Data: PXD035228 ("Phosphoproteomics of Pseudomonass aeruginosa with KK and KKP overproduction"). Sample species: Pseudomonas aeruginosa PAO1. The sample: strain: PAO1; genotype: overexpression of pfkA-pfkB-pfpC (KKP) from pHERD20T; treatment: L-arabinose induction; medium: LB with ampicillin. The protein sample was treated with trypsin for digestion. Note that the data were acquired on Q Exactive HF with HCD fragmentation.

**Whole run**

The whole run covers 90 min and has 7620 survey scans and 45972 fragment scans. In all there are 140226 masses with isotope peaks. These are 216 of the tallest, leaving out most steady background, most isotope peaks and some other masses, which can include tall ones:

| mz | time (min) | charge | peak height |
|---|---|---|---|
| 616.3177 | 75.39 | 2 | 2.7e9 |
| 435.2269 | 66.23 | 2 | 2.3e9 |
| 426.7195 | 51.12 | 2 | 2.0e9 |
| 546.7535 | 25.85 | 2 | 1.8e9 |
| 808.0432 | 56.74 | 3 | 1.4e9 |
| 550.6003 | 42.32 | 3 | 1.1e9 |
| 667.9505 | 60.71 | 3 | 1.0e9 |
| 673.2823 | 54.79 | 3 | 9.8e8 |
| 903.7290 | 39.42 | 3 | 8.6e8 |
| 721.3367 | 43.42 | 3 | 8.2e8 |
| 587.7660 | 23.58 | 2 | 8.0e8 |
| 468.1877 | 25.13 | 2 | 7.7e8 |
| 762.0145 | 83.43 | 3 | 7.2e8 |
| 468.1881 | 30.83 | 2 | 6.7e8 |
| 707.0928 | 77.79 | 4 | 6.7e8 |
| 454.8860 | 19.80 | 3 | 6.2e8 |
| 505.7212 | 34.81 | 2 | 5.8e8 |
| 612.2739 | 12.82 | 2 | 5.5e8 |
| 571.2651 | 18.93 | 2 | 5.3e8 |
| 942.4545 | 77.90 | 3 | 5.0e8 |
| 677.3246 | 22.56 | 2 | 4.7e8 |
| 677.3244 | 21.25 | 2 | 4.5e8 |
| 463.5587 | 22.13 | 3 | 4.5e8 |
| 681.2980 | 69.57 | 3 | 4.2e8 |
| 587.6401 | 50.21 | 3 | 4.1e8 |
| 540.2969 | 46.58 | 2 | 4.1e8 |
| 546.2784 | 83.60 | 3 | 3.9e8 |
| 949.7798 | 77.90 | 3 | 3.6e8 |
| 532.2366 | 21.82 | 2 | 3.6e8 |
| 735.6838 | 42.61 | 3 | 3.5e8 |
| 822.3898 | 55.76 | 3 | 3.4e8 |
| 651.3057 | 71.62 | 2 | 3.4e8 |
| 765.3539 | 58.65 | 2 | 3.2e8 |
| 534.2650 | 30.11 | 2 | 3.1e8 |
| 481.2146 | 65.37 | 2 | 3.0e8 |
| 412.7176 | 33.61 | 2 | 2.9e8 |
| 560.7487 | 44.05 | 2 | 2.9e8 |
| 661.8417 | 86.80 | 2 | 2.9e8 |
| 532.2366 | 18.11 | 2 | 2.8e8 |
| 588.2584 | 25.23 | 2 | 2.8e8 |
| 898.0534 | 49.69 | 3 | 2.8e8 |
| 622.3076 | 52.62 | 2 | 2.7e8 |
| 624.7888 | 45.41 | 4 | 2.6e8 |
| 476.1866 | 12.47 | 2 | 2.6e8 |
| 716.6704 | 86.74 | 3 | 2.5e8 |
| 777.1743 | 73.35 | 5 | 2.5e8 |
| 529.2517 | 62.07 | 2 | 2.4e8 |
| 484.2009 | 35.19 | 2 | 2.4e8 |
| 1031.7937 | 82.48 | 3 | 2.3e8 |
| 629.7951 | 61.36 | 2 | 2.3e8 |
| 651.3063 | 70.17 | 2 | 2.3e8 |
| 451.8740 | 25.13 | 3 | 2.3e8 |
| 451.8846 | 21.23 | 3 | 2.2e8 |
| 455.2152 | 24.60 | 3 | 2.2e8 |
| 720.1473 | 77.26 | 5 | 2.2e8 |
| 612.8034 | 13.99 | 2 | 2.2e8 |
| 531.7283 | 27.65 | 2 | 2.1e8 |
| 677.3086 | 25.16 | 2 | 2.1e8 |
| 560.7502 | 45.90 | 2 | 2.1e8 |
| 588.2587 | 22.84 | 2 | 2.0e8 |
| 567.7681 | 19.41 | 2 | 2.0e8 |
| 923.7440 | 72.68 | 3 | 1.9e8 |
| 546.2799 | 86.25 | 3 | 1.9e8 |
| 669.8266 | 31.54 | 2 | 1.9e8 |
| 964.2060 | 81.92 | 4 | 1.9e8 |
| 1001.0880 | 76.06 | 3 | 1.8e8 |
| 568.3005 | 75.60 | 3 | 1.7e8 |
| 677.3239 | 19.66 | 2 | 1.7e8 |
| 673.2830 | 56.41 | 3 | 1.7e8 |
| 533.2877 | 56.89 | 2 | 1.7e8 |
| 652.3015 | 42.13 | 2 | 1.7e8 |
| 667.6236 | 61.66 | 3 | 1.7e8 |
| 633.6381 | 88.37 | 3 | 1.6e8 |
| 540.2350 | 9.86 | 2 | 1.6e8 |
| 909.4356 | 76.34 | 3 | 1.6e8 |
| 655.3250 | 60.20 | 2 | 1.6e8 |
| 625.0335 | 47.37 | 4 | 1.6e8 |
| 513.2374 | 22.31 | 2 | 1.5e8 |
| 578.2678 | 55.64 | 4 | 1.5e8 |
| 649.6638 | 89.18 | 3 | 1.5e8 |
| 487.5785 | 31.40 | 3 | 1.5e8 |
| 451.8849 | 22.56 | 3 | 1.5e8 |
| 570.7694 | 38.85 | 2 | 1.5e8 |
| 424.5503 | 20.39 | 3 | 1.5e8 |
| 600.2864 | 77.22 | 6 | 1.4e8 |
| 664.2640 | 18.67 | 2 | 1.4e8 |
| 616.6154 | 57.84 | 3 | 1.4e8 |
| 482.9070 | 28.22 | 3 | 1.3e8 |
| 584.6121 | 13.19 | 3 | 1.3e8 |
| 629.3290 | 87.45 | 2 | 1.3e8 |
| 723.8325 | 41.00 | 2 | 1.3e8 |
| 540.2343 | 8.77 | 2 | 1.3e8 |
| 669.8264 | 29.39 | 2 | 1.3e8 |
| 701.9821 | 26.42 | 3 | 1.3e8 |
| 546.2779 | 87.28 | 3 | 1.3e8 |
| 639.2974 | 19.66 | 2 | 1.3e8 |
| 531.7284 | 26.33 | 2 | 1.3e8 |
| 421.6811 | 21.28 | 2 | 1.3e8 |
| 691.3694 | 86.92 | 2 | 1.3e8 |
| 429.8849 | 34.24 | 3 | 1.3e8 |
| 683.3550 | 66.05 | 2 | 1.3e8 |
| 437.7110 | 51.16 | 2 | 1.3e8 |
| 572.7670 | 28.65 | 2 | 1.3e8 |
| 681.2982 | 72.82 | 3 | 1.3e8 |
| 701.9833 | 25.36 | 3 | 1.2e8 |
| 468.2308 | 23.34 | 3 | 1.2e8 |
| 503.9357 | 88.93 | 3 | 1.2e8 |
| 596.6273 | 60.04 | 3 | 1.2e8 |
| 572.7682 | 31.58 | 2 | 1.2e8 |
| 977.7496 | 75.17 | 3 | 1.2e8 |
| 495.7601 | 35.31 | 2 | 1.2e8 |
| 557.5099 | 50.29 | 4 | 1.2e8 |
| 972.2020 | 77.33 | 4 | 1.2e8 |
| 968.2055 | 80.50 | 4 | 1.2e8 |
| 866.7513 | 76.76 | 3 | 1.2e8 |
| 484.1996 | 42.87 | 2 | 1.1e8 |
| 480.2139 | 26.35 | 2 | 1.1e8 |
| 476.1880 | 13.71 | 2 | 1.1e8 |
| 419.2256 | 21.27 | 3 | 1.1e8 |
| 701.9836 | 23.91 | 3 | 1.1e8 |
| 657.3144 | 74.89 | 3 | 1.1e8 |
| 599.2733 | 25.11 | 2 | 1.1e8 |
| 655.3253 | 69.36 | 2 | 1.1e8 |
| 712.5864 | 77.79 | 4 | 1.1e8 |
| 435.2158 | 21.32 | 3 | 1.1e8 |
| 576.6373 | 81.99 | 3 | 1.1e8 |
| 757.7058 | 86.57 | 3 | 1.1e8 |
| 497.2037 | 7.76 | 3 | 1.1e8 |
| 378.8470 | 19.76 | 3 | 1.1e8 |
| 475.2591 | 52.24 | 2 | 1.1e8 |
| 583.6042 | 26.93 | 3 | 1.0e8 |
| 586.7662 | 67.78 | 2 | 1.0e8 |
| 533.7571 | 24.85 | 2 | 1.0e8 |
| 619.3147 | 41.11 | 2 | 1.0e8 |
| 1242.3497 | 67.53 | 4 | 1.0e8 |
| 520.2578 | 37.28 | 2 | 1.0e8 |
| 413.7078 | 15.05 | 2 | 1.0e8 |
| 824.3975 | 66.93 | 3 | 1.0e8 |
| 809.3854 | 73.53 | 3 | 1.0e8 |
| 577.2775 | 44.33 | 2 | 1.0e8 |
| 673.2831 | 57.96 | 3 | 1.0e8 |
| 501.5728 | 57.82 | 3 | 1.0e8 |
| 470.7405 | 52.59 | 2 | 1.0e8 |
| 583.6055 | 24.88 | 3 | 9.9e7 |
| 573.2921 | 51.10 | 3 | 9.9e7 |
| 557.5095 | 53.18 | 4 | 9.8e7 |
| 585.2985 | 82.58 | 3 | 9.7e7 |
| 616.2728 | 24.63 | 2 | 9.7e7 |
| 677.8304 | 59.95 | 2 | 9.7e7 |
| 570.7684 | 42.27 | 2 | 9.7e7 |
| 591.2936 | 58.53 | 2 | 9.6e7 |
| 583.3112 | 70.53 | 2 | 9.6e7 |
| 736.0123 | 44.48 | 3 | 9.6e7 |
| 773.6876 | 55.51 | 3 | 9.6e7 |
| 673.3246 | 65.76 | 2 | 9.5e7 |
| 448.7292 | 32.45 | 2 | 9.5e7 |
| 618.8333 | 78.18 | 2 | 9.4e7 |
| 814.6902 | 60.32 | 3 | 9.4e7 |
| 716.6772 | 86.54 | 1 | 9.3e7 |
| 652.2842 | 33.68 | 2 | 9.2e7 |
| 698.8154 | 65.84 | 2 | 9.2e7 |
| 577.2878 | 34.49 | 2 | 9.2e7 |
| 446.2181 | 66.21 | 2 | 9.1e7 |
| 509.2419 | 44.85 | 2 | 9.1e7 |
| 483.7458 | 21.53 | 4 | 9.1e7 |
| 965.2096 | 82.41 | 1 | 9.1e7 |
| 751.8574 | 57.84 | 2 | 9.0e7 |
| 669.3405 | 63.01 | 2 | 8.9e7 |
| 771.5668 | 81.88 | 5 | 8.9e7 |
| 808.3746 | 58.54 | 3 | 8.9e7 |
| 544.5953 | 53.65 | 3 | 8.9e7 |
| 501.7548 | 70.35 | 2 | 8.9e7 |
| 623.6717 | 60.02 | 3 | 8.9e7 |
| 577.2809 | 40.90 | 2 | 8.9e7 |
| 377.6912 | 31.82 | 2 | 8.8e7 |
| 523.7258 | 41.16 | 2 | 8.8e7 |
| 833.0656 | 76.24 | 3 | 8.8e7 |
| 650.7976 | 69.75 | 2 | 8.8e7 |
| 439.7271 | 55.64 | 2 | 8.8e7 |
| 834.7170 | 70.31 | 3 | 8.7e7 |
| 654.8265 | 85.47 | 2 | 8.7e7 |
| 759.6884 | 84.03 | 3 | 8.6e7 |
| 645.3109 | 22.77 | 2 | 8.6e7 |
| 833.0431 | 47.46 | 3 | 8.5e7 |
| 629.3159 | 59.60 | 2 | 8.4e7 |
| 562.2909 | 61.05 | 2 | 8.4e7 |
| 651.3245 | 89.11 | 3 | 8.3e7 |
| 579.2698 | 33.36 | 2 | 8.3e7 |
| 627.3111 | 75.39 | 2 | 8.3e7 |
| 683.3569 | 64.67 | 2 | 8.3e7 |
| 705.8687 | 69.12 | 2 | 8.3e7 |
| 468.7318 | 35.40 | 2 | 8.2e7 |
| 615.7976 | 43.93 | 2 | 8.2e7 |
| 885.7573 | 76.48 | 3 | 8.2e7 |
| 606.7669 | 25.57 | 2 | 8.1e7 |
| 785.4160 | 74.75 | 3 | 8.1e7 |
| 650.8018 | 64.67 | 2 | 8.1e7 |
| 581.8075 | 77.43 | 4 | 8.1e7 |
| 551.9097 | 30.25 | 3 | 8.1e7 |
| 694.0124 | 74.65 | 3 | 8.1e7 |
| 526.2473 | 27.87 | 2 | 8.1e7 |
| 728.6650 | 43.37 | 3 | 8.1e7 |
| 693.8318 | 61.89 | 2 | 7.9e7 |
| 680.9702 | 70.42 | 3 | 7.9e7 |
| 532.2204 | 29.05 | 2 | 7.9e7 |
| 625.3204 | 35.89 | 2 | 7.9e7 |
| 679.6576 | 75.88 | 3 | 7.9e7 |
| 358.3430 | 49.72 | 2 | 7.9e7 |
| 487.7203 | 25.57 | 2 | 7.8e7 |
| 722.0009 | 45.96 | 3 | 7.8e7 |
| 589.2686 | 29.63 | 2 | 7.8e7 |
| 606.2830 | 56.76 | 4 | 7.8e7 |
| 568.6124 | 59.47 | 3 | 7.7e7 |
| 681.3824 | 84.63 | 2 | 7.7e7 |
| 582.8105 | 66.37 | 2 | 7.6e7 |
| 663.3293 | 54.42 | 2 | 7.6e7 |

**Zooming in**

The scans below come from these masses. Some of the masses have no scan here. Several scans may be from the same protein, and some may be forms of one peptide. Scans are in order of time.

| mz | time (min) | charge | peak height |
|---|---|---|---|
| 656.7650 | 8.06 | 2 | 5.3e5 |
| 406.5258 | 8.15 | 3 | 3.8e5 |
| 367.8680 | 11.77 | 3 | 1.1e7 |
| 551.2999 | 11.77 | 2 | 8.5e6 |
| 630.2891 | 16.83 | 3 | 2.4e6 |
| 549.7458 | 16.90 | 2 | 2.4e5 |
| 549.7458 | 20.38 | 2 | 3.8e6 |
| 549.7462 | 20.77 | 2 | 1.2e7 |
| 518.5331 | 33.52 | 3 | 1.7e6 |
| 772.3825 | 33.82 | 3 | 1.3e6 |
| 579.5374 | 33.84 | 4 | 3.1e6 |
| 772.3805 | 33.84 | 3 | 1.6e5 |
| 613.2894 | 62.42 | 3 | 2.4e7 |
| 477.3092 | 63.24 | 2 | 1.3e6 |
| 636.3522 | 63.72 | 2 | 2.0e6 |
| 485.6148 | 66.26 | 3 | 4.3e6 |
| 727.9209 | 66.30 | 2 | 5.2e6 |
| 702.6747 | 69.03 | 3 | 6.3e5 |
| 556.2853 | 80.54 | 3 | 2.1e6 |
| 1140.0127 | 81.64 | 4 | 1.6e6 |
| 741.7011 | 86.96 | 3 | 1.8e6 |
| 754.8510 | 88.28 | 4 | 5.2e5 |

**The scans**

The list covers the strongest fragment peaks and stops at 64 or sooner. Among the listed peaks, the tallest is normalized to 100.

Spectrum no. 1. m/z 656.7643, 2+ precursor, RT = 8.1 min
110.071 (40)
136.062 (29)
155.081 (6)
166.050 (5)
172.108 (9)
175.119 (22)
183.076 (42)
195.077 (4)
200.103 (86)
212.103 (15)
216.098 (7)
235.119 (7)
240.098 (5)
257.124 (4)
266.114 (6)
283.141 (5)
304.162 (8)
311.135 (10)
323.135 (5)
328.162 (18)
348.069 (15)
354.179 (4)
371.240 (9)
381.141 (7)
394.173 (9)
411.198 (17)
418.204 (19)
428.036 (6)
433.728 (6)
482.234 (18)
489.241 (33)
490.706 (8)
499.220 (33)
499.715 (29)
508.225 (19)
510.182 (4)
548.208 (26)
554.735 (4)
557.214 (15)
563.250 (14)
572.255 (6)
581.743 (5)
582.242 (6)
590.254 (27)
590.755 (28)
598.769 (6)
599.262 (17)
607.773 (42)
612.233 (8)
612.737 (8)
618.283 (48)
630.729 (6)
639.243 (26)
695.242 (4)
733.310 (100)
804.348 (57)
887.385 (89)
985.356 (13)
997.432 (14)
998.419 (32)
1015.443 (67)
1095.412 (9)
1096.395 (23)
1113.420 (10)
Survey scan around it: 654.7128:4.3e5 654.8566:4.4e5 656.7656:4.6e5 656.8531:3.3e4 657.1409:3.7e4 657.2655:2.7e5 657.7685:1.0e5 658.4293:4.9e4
Top candidate: AQQT[Phospho]ADEANER
Match confidence: 99%
Other possibilities: none found
Source protein: Major outer membrane lipoprotein (oprI, P11221)
Peaks accounted for:
175.119	y1
304.162	y2
418.204	y3
489.241	y4
618.283	y5
733.310	y6
804.348	y7
985.356	y8
1113.420	y9
557.214	y9++
200.103	b2
328.162	b3
695.242	b6
887.385	y8-H3PO4
1015.443	y9-H3PO4
1095.412	y9-H2O
1096.395	y9-NH3
508.225	y9-H3PO4++
548.208	y9-H2O++
572.255	y10-H3PO4++
612.233	y10-H2O++
183.076	b2-NH3
311.135	b3-NH3
411.198	b4-H3PO4
482.234	b5-H3PO4
172.108	a2
607.773	precursor-H3PO4++
257.124	QQ internal
612.737	y10-H2O++ isotope

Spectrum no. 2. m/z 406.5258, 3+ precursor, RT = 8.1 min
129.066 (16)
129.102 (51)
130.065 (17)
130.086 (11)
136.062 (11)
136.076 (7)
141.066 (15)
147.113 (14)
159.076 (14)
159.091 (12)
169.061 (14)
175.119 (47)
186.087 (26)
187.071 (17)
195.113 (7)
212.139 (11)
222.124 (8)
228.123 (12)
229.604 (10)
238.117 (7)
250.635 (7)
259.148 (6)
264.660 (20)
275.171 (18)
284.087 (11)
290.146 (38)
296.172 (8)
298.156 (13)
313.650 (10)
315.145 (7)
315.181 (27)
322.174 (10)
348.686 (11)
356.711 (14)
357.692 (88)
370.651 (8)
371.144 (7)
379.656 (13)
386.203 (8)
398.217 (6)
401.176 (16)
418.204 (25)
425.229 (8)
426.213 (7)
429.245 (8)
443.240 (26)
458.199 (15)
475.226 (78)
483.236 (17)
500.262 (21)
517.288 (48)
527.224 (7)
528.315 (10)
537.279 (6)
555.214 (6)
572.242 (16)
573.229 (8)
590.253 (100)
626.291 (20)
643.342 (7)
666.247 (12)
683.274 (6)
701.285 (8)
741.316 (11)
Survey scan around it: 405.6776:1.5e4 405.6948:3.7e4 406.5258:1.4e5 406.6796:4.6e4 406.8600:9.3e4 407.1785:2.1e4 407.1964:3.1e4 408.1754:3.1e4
Top candidate: KWQGQDGQDR
Match confidence: 99%
Other possibilities: none found
Source protein: Single-stranded DNA-binding protein (ssb, P40947)
Peaks accounted for:
175.119	y1
290.146	y2
418.204	y3
475.226	y4
238.117	y4++
590.253	y5
315.181	b2
443.240	b3
222.124	b3++
500.262	b4
250.635	b4++
401.176	y3-NH3
458.199	y4-NH3
229.604	y4-NH3++
572.242	y5-H2O
573.229	y5-NH3
701.285	y6-NH3
379.656	y7-NH3++
298.156	b2-NH3
425.229	b3-H2O
426.213	b3-NH3
483.236	b4-NH3
186.087	QG internal
315.145	WQ internal
159.091	imm W

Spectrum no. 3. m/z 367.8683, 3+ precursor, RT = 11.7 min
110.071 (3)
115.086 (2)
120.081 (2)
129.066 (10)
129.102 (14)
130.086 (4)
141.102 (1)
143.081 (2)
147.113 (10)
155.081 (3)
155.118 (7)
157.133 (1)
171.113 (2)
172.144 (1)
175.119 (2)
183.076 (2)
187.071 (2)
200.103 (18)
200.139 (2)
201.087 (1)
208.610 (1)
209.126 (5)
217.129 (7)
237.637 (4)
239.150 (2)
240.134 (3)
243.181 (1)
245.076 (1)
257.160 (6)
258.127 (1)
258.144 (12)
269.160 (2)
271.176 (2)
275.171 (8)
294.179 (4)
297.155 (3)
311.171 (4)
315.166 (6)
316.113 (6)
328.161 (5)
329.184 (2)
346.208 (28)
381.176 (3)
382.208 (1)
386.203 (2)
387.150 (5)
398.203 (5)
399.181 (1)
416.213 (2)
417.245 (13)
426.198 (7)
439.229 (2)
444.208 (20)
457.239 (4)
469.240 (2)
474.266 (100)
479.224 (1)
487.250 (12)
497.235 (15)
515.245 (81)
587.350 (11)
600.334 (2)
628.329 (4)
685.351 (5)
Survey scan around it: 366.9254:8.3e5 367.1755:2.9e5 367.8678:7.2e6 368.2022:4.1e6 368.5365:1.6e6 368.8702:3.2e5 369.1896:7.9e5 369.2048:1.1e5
Top candidate: KADEALGAAQK
Match confidence: 99%
Other possibilities: none found
Source protein: Major outer membrane lipoprotein (oprI, P11221)
Peaks accounted for:
147.113	y1
275.171	y2
346.208	y3
417.245	y4
209.126	y4++
474.266	y5
237.637	y5++
587.350	y6
294.179	y6++
487.250	y10++
200.139	b2
315.166	b3
444.208	b4
515.245	b5
258.127	b5++
628.329	b6
685.351	b7
129.102	y1-H2O
130.086	y1-NH3
257.160	y2-H2O
258.144	y2-NH3
329.184	y3-NH3
457.239	y5-NH3
297.155	b3-H2O
426.198	b4-H2O
497.235	b5-H2O
469.240	b10-H2O++
172.144	a2
416.213	a4
600.334	a6
115.086	AA-CO internal
129.066	GA internal
143.081	AA internal
171.113	LG internal
183.076	EA-H2O internal
187.071	AD internal
200.103	AQ internal
201.087	EA internal
245.076	DE internal
316.113	ADE internal
328.161	GAAQ internal
387.150	ADEA internal

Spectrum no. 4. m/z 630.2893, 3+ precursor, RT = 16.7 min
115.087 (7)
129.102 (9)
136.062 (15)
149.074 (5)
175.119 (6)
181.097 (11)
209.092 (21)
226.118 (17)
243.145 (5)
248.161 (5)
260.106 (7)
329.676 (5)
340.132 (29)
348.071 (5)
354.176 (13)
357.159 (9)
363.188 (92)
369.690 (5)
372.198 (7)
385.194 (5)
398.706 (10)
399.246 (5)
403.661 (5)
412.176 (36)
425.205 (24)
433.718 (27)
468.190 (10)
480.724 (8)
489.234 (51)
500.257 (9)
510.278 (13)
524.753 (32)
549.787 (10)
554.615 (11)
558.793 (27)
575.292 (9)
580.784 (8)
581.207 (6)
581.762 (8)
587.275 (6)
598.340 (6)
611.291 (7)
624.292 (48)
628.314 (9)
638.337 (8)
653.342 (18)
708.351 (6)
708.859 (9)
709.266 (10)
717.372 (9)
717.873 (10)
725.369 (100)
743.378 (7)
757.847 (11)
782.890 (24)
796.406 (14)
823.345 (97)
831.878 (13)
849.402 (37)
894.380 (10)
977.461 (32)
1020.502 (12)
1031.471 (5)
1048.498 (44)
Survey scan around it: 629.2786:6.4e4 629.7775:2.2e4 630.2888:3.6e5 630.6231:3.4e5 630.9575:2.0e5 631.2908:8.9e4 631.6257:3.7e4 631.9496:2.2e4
Top candidate: EPMQRPQQAPQQQS[Phospho]R
Match confidence: 99%
Other possibilities: none found
Source protein: Single-stranded DNA-binding protein (ssb, P40947)
Peaks accounted for:
175.119	y1
823.345	y6
412.176	y6++
894.380	y7
831.878	y13++
587.275	y14+++
372.198	y3-H3PO4
500.257	y4-H3PO4
581.207	y4-NH3
628.314	y5-H3PO4
709.266	y5-NH3
725.369	y6-H3PO4
363.188	y6-H3PO4++
403.661	y6-NH3++
796.406	y7-H3PO4
398.706	y7-H3PO4++
575.292	y10-H3PO4++
653.342	y11-H3PO4++
717.372	y12-H3PO4++
757.847	y12-NH3++
782.890	y13-H3PO4++
209.092	b2-H2O
340.132	b3-H2O
468.190	b4-H2O
849.402	b7-H2O
425.205	b7-H2O++
977.461	b8-H2O
489.234	b8-H2O++
1048.498	b9-H2O
524.753	b9-H2O++
226.118	PQ internal
260.106	MQ internal
354.176	PQQ internal
357.159	PMQ internal
510.278	QRPQ internal
717.873	y12-H3PO4++ isotope

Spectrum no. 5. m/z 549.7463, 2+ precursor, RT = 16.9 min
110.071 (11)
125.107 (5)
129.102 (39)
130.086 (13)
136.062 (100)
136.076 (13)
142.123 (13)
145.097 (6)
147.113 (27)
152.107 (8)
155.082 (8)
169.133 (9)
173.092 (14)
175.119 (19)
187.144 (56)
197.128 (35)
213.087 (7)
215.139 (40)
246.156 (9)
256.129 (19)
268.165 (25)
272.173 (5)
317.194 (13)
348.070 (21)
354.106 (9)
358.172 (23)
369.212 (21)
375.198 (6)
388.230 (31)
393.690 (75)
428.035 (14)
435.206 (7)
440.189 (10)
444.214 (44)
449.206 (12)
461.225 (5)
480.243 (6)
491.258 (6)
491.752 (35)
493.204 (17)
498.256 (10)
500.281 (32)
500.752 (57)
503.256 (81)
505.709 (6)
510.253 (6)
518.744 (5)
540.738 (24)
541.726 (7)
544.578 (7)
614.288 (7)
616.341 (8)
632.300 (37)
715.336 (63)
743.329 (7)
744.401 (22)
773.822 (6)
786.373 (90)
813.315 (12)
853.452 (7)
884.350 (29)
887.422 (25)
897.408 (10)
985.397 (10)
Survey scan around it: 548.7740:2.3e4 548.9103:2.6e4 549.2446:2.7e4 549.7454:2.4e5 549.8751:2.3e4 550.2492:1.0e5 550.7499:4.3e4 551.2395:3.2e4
Top candidate: LTAT[Phospho]EDAAAR
Match confidence: 99%
Other possibilities: none found
Source protein: Major outer membrane lipoprotein (oprI, P11221)
Peaks accounted for:
175.119	y1
246.156	y2
317.194	y3
388.230	y4
503.256	y5
632.300	y6
813.315	y7
884.350	y8
985.397	y9
493.204	y9++
215.139	b2
614.288	y6-H2O
715.336	y7-H3PO4
358.172	y7-H3PO4++
786.373	y8-H3PO4
393.690	y8-H3PO4++
887.422	y9-H3PO4
444.214	y9-H3PO4++
197.128	b2-H2O
268.165	b3-H2O
369.212	b4-H3PO4
498.256	b5-H3PO4
187.144	a2
500.752	precursor-H3PO4++
540.738	precursor-H2O++
145.097	TA-CO internal
155.082	TA-H2O internal
173.092	TA internal
354.106	TAT[Phospho] internal

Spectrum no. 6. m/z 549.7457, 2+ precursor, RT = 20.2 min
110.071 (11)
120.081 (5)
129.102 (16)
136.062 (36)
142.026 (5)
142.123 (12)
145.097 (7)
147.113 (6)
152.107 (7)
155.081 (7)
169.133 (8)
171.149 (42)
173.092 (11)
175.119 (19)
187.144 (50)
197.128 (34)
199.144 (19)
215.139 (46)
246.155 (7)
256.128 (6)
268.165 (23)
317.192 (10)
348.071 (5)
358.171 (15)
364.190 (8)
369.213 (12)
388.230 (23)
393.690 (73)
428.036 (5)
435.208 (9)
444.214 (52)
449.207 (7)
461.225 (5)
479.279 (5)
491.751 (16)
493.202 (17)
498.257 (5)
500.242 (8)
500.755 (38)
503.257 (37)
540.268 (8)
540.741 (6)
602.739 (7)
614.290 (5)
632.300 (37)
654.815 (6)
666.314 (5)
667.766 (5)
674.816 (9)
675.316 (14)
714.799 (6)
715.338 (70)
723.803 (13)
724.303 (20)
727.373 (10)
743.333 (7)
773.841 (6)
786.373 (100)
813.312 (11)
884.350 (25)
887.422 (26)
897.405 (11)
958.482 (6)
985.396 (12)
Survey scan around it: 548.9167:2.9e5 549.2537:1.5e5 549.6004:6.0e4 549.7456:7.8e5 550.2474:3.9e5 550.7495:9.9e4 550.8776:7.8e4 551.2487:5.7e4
Same precursor as scan 5, but 3 min later. Shared peaks include that scan's y3, y4, y5, y6, y7, y8, y9 and y9++.
Top candidate: LTAT[Phospho]EDAAAR
Match confidence: 99%
Other possibilities: none found
Source protein: Major outer membrane lipoprotein (oprI, P11221)
Peaks accounted for:
175.119	y1
246.155	y2
317.192	y3
388.230	y4
503.257	y5
632.300	y6
813.312	y7
884.350	y8
985.396	y9
493.202	y9++
215.139	b2
614.290	y6-H2O
715.338	y7-H3PO4
358.171	y7-H3PO4++
786.373	y8-H3PO4
393.690	y8-H3PO4++
887.422	y9-H3PO4
444.214	y9-H3PO4++
197.128	b2-H2O
268.165	b3-H2O
369.213	b4-H3PO4
498.257	b5-H3PO4
187.144	a2
500.755	precursor-H3PO4++
540.741	precursor-H2O++
145.097	TA-CO internal
155.081	TA-H2O internal
173.092	TA internal

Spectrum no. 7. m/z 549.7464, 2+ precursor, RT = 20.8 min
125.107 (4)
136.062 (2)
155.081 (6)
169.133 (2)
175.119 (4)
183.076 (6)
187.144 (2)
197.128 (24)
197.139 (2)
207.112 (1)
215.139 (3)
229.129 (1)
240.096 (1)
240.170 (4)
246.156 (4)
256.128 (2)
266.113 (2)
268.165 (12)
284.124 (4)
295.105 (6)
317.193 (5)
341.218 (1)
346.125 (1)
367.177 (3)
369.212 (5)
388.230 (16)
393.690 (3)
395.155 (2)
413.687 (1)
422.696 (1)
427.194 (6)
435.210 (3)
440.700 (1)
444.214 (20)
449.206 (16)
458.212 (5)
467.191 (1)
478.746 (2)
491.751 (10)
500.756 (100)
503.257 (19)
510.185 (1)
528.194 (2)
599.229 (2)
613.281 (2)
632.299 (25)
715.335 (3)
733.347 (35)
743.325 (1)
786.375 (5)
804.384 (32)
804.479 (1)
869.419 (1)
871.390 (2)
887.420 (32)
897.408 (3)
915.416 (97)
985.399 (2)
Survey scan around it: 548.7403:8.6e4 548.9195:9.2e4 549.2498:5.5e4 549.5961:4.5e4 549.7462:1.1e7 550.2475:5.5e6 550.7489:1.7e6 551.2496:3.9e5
Same precursor as scan 5, but 4 min later. A modification may sit on another residue here, which would move the fragments between the two sites. Shared peaks include that scan's y1, y2, y3, y4, y5, y6 and y9.
Top candidate: LT[Phospho]ATEDAAAR
Match confidence: 99%
Other possibilities: none found
Source protein: Major outer membrane lipoprotein (oprI, P11221)
Peaks accounted for:
175.119	y1
246.156	y2
317.193	y3
388.230	y4
503.257	y5
632.299	y6
733.347	y7
367.177	y7++
804.384	y8
985.399	y9
295.105	b2
467.191	b4
229.129	y2-NH3
715.335	y7-H2O
786.375	y8-H2O
393.690	y8-H2O++
887.420	y9-H3PO4
444.214	y9-H3PO4++
197.128	b2-H3PO4
268.165	b3-H3PO4
369.212	b4-H3PO4
613.281	b6-H3PO4
500.756	precursor-H3PO4++
346.125	TED internal

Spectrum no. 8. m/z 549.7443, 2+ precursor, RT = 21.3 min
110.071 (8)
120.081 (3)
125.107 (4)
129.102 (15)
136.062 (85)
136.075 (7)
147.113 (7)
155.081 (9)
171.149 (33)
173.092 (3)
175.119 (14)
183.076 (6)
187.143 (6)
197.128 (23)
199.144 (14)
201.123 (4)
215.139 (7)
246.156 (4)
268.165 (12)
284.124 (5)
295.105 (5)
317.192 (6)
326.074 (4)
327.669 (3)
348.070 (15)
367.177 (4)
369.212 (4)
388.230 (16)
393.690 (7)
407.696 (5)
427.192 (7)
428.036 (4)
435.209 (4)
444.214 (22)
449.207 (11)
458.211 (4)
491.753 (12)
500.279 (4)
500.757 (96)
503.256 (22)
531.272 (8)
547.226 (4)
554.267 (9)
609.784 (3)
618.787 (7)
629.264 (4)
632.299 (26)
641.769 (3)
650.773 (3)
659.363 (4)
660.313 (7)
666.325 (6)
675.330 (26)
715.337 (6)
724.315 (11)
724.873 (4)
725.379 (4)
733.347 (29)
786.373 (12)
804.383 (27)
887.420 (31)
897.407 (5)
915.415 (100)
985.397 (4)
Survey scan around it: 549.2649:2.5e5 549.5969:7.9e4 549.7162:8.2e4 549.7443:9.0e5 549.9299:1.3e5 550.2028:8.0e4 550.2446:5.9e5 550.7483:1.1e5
Same precursor as scan 6. A modification may sit on another residue here, which would move the fragments between the two sites. Shared peaks include that scan's y1, y2, y3, y4, y5, y6 and y9.
Top candidate: LT[Phospho]ATEDAAAR
Match confidence: 99%
Other possibilities: none found
Source protein: Major outer membrane lipoprotein (oprI, P11221)
Peaks accounted for:
175.119	y1
246.156	y2
317.192	y3
388.230	y4
503.256	y5
632.299	y6
733.347	y7
367.177	y7++
804.383	y8
985.397	y9
295.105	b2
715.337	y7-H2O
786.373	y8-H2O
393.690	y8-H2O++
887.420	y9-H3PO4
444.214	y9-H3PO4++
197.128	b2-H3PO4
268.165	b3-H3PO4
369.212	b4-H3PO4
500.757	precursor-H3PO4++
155.081	AT-H2O internal
173.092	AT internal

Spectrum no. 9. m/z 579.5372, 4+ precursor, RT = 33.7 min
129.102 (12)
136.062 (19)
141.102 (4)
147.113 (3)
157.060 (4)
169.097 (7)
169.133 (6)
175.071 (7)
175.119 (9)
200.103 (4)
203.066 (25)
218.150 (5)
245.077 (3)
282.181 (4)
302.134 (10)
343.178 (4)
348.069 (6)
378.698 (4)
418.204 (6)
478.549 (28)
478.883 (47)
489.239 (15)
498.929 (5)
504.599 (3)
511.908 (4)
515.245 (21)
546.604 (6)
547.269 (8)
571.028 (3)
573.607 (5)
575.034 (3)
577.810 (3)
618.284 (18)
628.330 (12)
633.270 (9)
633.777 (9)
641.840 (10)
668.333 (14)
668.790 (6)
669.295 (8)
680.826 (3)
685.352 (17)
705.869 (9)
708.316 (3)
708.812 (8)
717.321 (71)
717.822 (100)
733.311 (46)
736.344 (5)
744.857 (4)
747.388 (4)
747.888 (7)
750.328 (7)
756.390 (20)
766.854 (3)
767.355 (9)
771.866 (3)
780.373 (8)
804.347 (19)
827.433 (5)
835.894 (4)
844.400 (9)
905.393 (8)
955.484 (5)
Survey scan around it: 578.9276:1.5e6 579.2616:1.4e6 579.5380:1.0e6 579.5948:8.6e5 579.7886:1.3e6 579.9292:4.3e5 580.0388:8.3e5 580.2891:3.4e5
Compared with scan 3, the neutral mass is about 1213.54 Da heavier. The peaks in common include that scan's b5, b6 and b7. Moved by the same mass, divided by the ion's charge: that scan's y5++ to 844.400 (y16++ here).
Top candidate: KADEALGAAQKAQQTADEANER
Match confidence: 99%
Other possibilities: none found
Source protein: Major outer membrane lipoprotein (oprI, P11221)
Peaks accounted for:
175.119	y1
418.204	y3
489.239	y4
618.284	y5
733.311	y6
804.347	y7
905.393	y8
680.826	y12++
744.857	y13++
780.373	y14++
844.400	y16++
515.245	b5
628.330	b6
685.352	b7
343.178	b7++
756.390	b8
378.698	b8++
827.433	b9
955.484	b10
577.810	b12++
641.840	b13++
705.869	b14++
504.599	b15+++
736.344	y13-NH3++
771.866	y14-NH3++
835.894	y16-NH3++
747.388	b15-H2O++
747.888	b15-NH3++
575.034	precursor-H2O++++
200.103	GAA internal

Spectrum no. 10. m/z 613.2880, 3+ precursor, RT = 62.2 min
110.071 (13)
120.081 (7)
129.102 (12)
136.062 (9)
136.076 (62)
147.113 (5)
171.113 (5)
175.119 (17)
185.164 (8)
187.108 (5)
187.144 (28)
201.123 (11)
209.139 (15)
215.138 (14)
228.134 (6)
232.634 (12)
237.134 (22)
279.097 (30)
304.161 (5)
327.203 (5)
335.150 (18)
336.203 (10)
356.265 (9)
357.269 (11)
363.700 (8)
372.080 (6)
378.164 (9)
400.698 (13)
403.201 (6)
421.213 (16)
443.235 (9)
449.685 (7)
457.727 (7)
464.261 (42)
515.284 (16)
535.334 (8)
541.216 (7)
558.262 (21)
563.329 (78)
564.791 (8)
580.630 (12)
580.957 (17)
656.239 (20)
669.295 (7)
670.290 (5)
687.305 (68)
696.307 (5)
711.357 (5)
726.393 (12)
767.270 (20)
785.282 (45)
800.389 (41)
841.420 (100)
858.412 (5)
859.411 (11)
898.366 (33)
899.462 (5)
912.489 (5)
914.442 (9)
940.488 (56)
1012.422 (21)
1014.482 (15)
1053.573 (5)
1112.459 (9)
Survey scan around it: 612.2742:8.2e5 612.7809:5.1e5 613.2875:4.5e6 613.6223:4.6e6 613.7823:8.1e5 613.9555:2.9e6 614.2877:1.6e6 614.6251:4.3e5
Top candidate: unidentified

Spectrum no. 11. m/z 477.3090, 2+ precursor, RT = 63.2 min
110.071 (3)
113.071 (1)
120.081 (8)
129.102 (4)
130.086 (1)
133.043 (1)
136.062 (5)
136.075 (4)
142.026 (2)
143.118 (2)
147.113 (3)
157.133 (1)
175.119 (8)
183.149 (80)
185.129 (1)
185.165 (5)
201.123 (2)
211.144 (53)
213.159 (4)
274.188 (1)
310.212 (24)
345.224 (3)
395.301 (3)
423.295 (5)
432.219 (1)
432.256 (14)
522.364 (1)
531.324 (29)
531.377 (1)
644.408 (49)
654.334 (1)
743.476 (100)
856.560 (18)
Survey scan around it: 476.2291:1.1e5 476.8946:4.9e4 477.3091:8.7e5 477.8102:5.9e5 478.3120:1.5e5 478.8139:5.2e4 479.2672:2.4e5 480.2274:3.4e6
Top candidate: PIVIVSAVR
Match confidence: 99%
Other possibilities: none found
Source protein: Probable acyl-CoA thiolase (PA2553, Q9I0T1)
Peaks accounted for:
175.119	y1
274.188	y2
345.224	y3
432.256	y4
531.324	y5
644.408	y6
743.476	y7
856.560	y8
211.144	b2
310.212	b3
423.295	b4
522.364	b5
183.149	a2
395.301	a4
185.165	IV-CO internal
213.159	IV internal

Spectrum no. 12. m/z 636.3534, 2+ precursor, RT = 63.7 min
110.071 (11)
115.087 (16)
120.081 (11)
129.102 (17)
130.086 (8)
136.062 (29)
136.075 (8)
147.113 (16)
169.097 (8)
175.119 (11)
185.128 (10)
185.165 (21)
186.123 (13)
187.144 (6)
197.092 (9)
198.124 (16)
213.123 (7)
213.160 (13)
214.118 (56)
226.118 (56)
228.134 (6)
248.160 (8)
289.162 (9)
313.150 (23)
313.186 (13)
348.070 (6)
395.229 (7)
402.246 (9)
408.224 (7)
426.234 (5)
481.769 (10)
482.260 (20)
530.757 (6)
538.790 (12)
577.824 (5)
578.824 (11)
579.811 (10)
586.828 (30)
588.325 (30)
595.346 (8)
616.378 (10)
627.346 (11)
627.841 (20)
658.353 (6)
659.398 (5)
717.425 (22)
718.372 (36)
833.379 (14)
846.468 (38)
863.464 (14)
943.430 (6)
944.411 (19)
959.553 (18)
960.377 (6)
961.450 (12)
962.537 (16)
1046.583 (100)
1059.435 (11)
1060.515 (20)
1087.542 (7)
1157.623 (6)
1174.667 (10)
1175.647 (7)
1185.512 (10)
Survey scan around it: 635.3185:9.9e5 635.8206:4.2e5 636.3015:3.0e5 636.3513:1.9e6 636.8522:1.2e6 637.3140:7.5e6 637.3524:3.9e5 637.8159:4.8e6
Top candidate: PQSIETTILGGR
Match confidence: 99%
Other possibilities: none found
Source protein: Cbb3-type cytochrome c oxidase subunit (ccoP2, Q9I3G2)
Peaks accounted for:
175.119	y1
289.162	y3
402.246	y4
616.378	y6
717.425	y7
846.468	y8
959.553	y9
1046.583	y10
226.118	b2
313.150	b3
426.234	b4
1157.623	y11-NH3
578.824	y11-H2O++
408.224	b4-H2O
198.124	a2
627.346	precursor-H2O++
627.841	precursor-NH3++
228.134	LGG internal

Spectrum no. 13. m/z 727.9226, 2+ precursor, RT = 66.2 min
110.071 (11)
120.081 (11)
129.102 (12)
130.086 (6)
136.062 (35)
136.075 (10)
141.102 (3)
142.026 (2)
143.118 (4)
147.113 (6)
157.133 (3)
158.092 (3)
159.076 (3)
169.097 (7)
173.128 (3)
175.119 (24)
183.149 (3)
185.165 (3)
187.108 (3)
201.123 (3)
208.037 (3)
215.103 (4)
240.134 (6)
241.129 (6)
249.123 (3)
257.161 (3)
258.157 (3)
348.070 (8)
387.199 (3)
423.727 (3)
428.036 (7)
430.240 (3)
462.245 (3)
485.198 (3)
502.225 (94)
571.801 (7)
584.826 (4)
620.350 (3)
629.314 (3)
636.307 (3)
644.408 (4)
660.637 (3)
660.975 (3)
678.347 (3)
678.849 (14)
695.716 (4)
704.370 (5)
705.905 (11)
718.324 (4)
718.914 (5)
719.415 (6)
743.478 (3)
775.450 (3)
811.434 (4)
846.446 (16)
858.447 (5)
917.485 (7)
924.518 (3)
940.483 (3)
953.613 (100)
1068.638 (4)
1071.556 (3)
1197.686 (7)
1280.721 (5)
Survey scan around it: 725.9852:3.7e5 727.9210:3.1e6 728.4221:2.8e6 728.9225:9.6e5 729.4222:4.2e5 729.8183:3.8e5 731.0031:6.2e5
Against scan 11, this peptide measures about 501.23 Da heavier. The peaks in common include scan 11's y1, y6 and y7. Shifted by that mass: that scan's b3 to 811.434 (b7 here), b4 to 924.518 (b8 here).
Top candidate: TREDPIVIVSAVR
Match confidence: 99%
Other possibilities: none found
Source protein: Probable acyl-CoA thiolase (PA2553, Q9I0T1)
Peaks accounted for:
175.119	y1
644.408	y6
743.478	y7
953.613	y9
1068.638	y10
1197.686	y11
258.157	b2
387.199	b3
502.225	b4
811.434	b7
924.518	b8
1280.721	b12
158.092	y1-NH3
257.161	y2-NH3
241.129	b2-NH3
485.198	b4-NH3
718.914	precursor-H2O++
159.076	SA internal
169.097	VS-H2O internal
187.108	VS internal
719.415	precursor-H2O++ isotope

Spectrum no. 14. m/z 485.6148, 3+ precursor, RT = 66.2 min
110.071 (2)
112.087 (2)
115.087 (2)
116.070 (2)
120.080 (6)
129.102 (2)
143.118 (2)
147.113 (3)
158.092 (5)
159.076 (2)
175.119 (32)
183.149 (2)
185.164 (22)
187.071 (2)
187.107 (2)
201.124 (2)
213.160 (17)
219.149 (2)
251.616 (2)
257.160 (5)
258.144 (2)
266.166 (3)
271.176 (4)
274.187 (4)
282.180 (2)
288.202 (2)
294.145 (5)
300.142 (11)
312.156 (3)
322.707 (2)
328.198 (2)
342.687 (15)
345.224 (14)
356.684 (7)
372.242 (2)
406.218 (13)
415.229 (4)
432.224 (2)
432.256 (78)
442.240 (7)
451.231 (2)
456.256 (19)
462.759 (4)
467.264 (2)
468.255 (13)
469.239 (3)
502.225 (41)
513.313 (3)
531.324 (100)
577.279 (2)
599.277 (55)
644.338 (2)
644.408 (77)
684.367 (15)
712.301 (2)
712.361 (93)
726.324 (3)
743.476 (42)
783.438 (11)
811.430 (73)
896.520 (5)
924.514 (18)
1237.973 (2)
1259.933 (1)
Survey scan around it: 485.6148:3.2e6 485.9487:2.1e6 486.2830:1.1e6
Same neutral mass as scan 13, at another charge and at about the same time. Recurring here: scan 13's b4, b7, b8, y1, y6 and y7.
Top candidate: TREDPIVIVSAVR
Match confidence: 99%
Other possibilities: none found
Source protein: Probable acyl-CoA thiolase (PA2553, Q9I0T1)
Peaks accounted for:
175.119	y1
274.187	y2
345.224	y3
432.256	y4
531.324	y5
266.166	y5++
644.408	y6
322.707	y6++
743.476	y7
372.242	y7++
502.225	b4
251.616	b4++
599.277	b5
300.142	b5++
712.361	b6
356.684	b6++
811.430	b7
406.218	b7++
924.514	b8
462.759	b8++
158.092	y1-NH3
257.160	y2-NH3
328.198	y3-NH3
415.229	y4-NH3
513.313	y5-H2O
684.367	a6
783.438	a7
896.520	a8
159.076	SA internal
185.164	IV-CO internal
187.107	VS internal
213.160	IV internal
258.144	VSA internal
112.087	imm R-NH3

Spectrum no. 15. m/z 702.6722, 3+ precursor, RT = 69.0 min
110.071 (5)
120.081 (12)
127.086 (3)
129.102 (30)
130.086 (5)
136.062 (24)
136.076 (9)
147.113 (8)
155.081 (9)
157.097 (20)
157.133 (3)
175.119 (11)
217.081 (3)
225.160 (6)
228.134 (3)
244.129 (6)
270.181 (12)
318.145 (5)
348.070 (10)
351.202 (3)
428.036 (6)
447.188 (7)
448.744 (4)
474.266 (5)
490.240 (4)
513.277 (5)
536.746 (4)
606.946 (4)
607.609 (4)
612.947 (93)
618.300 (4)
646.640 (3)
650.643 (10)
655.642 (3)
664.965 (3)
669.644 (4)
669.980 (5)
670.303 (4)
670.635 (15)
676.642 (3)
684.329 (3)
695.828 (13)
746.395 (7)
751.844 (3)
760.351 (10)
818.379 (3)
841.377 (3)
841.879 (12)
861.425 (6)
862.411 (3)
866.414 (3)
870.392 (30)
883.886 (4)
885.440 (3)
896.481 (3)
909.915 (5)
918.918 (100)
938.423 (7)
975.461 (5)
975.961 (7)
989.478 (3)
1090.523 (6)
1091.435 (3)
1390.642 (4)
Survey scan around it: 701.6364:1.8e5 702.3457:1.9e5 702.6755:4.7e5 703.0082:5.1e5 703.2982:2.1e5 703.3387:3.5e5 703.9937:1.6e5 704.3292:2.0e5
Top candidate: GVLPGYEGGWTQDKQWER
Match confidence: 99%
Other possibilities: none found
Source protein: Cbb3-type cytochrome c oxidase subunit (ccoP2, Q9I3G2)
Peaks accounted for:
175.119	y1
490.240	y3
618.300	y4
746.395	y5
861.425	y6
989.478	y7
1090.523	y8
1390.642	y11
695.828	y11++
760.351	y12++
841.879	y13++
870.392	y14++
918.918	y15++
612.947	y15+++
975.461	y16++
650.643	y16+++
157.097	b2
270.181	b3
909.915	y15-H2O++
129.102	a2
127.086	PG-CO internal
155.081	PG internal
244.129	DK internal
318.145	PGY internal
447.188	PGYE internal
136.076	imm Y
975.961	y16++ isotope

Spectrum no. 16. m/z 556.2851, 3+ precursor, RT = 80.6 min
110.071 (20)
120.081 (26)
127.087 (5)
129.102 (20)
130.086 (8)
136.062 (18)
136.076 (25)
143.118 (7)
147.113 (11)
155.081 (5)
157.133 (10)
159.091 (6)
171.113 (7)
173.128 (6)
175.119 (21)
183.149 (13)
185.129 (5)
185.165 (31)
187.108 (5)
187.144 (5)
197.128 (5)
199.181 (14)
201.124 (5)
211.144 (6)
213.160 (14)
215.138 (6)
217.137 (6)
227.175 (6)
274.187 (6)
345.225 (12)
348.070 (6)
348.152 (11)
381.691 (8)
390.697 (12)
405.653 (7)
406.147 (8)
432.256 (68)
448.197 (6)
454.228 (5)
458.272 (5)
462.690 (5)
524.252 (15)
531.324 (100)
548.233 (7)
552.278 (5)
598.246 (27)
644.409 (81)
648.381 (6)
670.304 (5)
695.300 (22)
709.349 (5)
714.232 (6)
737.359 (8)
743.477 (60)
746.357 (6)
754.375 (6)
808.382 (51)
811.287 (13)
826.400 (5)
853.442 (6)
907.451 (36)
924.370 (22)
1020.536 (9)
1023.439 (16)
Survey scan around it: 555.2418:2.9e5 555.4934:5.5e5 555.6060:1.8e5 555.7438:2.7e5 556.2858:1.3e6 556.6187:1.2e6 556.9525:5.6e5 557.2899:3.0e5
Top candidate: MT[Phospho]REDPIVIVSAVR with an M+1 precursor
Match confidence: 99%
Other possibilities: none found
Source protein: Probable acyl-CoA thiolase (PA2553, Q9I0T1)
Peaks accounted for:
175.119	y1
274.187	y2
345.225	y3
432.256	y4
531.324	y5
644.409	y6
743.477	y7
737.359	b13-H2O++

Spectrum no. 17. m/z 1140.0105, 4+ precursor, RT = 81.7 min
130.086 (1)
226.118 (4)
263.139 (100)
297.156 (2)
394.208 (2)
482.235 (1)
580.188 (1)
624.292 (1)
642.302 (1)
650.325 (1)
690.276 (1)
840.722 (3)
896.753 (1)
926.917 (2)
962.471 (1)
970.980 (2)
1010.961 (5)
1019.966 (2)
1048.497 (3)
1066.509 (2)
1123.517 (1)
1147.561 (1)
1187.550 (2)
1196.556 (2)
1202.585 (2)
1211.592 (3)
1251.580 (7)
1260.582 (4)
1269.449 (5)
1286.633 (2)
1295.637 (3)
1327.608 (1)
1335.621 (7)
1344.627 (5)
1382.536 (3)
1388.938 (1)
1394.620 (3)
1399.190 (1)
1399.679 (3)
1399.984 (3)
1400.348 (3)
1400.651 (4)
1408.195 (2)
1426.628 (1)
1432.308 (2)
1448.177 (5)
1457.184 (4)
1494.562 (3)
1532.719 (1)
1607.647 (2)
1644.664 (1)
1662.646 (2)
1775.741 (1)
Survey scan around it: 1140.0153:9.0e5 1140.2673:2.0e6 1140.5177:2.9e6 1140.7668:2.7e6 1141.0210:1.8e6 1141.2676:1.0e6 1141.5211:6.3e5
Top candidate: EPMQRPQQAPQQQS[Phospho]RPAPQQQPAPQPAQDYDSFDDDIPF
Match confidence: 90%
Other possibilities: none found
Source protein: Single-stranded DNA-binding protein (ssb, P40947)
Peaks accounted for:
263.139	y2
1644.664	y14
642.302	b5
1066.509	b9
1019.966	b17++
1196.556	b20++
1260.582	b21++
840.722	b21+++
1344.627	b23++
896.753	b23+++
1457.184	b25++
1394.620	b36+++
1432.308	b37+++
1048.497	b9-H2O
926.917	b15-H2O++
970.980	b17-H3PO4++
1010.961	b17-H2O++
1123.517	b19-H2O++
1147.561	b20-H3PO4++
1187.550	b20-H2O++
1211.592	b21-H3PO4++
1251.580	b21-H2O++
1295.637	b23-H3PO4++
1335.621	b23-H2O++
1408.195	b25-H3PO4++
1448.177	b25-H2O++
1532.719	b27-NH3++
226.118	PQ internal
297.156	QAP internal
394.208	PAPQ internal
482.235	PQQQ internal
650.325	PQQAPQ internal
690.276	PAQDYD internal

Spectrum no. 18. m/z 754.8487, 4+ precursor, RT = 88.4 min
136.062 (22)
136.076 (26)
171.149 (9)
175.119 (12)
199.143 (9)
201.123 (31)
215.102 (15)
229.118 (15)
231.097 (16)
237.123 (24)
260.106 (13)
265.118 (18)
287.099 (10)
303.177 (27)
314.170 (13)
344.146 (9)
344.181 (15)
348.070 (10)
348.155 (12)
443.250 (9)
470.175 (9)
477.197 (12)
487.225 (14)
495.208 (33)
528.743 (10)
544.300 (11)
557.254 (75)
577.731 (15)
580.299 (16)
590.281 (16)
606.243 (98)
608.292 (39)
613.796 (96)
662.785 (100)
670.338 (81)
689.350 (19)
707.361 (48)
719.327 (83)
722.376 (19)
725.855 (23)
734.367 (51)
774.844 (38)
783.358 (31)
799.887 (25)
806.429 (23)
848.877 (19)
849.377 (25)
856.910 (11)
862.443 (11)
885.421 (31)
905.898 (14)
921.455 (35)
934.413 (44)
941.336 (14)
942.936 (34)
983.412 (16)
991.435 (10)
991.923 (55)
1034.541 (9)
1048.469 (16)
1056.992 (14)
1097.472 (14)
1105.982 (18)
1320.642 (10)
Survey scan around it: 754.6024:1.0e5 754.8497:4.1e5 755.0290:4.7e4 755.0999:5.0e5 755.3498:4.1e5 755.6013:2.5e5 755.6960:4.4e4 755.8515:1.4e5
Top candidate: YTTEIVVDIN[Deamidated]GNMQLLGGRPSGDDS[Phospho]QR
Match confidence: 90%
Other possibilities: none found
Source protein: Single-stranded DNA-binding protein (ssb, P40947)
Peaks accounted for:
175.119	y1
303.177	y2
470.175	y3
941.336	y8
577.731	y10++
606.243	y11++
662.785	y12++
719.327	y13++
783.358	y14++
848.877	y15++
905.898	y16++
934.413	y17++
991.923	y18++
1048.469	y19++
1105.982	y20++
265.118	b2
495.208	b4
608.292	b5
707.361	b6
806.429	b7
921.455	b8
1034.541	b9
1320.642	b12
487.225	y4-H3PO4
528.743	y10-H3PO4++
557.254	y11-H3PO4++
613.796	y12-H3PO4++
670.338	y13-H3PO4++
734.367	y14-H3PO4++
774.844	y14-NH3++
799.887	y15-H3PO4++
856.910	y16-H3PO4++
885.421	y17-H3PO4++
942.936	y18-H3PO4++
983.412	y18-NH3++
1056.992	y20-H3PO4++
1097.472	y20-NH3++
348.155	b3-H2O
477.197	b4-H2O
590.281	b5-H2O
689.350	b6-H2O
237.123	a2
580.299	a5
171.149	VV-CO internal
199.143	VV internal
201.123	DI-CO internal
215.102	VD internal
229.118	DI internal
231.097	TE internal
260.106	MQ internal
287.099	N[Deamidated]GN internal
314.170	VVD internal
344.146	DIN[Deamidated] internal
344.181	TEI internal
443.250	TEIV internal
136.076	imm Y
849.377	y15++ isotope

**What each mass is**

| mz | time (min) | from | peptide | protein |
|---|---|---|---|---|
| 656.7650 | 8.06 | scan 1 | AQQT[Phospho]ADEANER | oprI |
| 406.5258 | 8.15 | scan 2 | KWQGQDGQDR | ssb |
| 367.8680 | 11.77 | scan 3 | KADEALGAAQK | oprI |
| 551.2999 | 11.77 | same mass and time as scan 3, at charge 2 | KADEALGAAQK | oprI |
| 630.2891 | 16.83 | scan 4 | EPMQRPQQAPQQQS[Phospho]R | ssb |
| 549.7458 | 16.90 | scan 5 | LTAT[Phospho]EDAAAR | oprI |
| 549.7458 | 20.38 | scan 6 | LTAT[Phospho]EDAAAR | oprI |
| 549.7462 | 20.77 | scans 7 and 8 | LT[Phospho]ATEDAAAR | oprI |
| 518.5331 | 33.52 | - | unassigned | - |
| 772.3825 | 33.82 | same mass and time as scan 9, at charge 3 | KADEALGAAQKAQQTADEANER | oprI |
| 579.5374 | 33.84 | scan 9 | KADEALGAAQKAQQTADEANER | oprI |
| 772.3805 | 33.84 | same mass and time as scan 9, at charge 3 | KADEALGAAQKAQQTADEANER | oprI |
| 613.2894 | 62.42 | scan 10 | unassigned | - |
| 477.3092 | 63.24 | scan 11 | PIVIVSAVR | Probable acyl-CoA thiolase (Q9I0T1) |
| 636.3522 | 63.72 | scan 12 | PQSIETTILGGR | ccoP2 |
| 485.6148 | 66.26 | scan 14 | TREDPIVIVSAVR | Probable acyl-CoA thiolase (Q9I0T1) |
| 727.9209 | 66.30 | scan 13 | TREDPIVIVSAVR | Probable acyl-CoA thiolase (Q9I0T1) |
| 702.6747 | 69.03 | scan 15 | GVLPGYEGGWTQDKQWER | ccoP2 |
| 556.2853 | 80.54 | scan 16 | MT[Phospho]REDPIVIVSAVR with an M+1 precursor | Probable acyl-CoA thiolase (Q9I0T1) |
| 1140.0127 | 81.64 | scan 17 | EPMQRPQQAPQQQS[Phospho]RPAPQQQPAPQPAQDYDSFDDDIPF | ssb |
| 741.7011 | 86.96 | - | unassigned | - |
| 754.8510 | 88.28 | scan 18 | YTTEIVVDIN[Deamidated]GNMQLLGGRPSGDDS[Phospho]QR | ssb |

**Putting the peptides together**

- Scans 1, 3, 5, 6, 7, 8 and 9: 4 peptides of Major outer membrane lipoprotein (oprI, P11221). These scans cover residues 31-40 and 51-72 of its 83 residues.
- Scans 2, 4, 17 and 18: 4 peptides of Single-stranded DNA-binding protein (ssb, P40947). These scans cover residues 87-123 and 127-165 of its 165 residues.
- Scans 11, 13, 14 and 16: 3 peptides of Probable acyl-CoA thiolase (PA2553, Q9I0T1). These scans cover residues 1-14 of its 396 residues.
- Scans 12 and 15: 2 peptides of Cbb3-type cytochrome c oxidase subunit (ccoP2, Q9I3G2). These scans cover residues 84-101 and 171-182 of its 308 residues.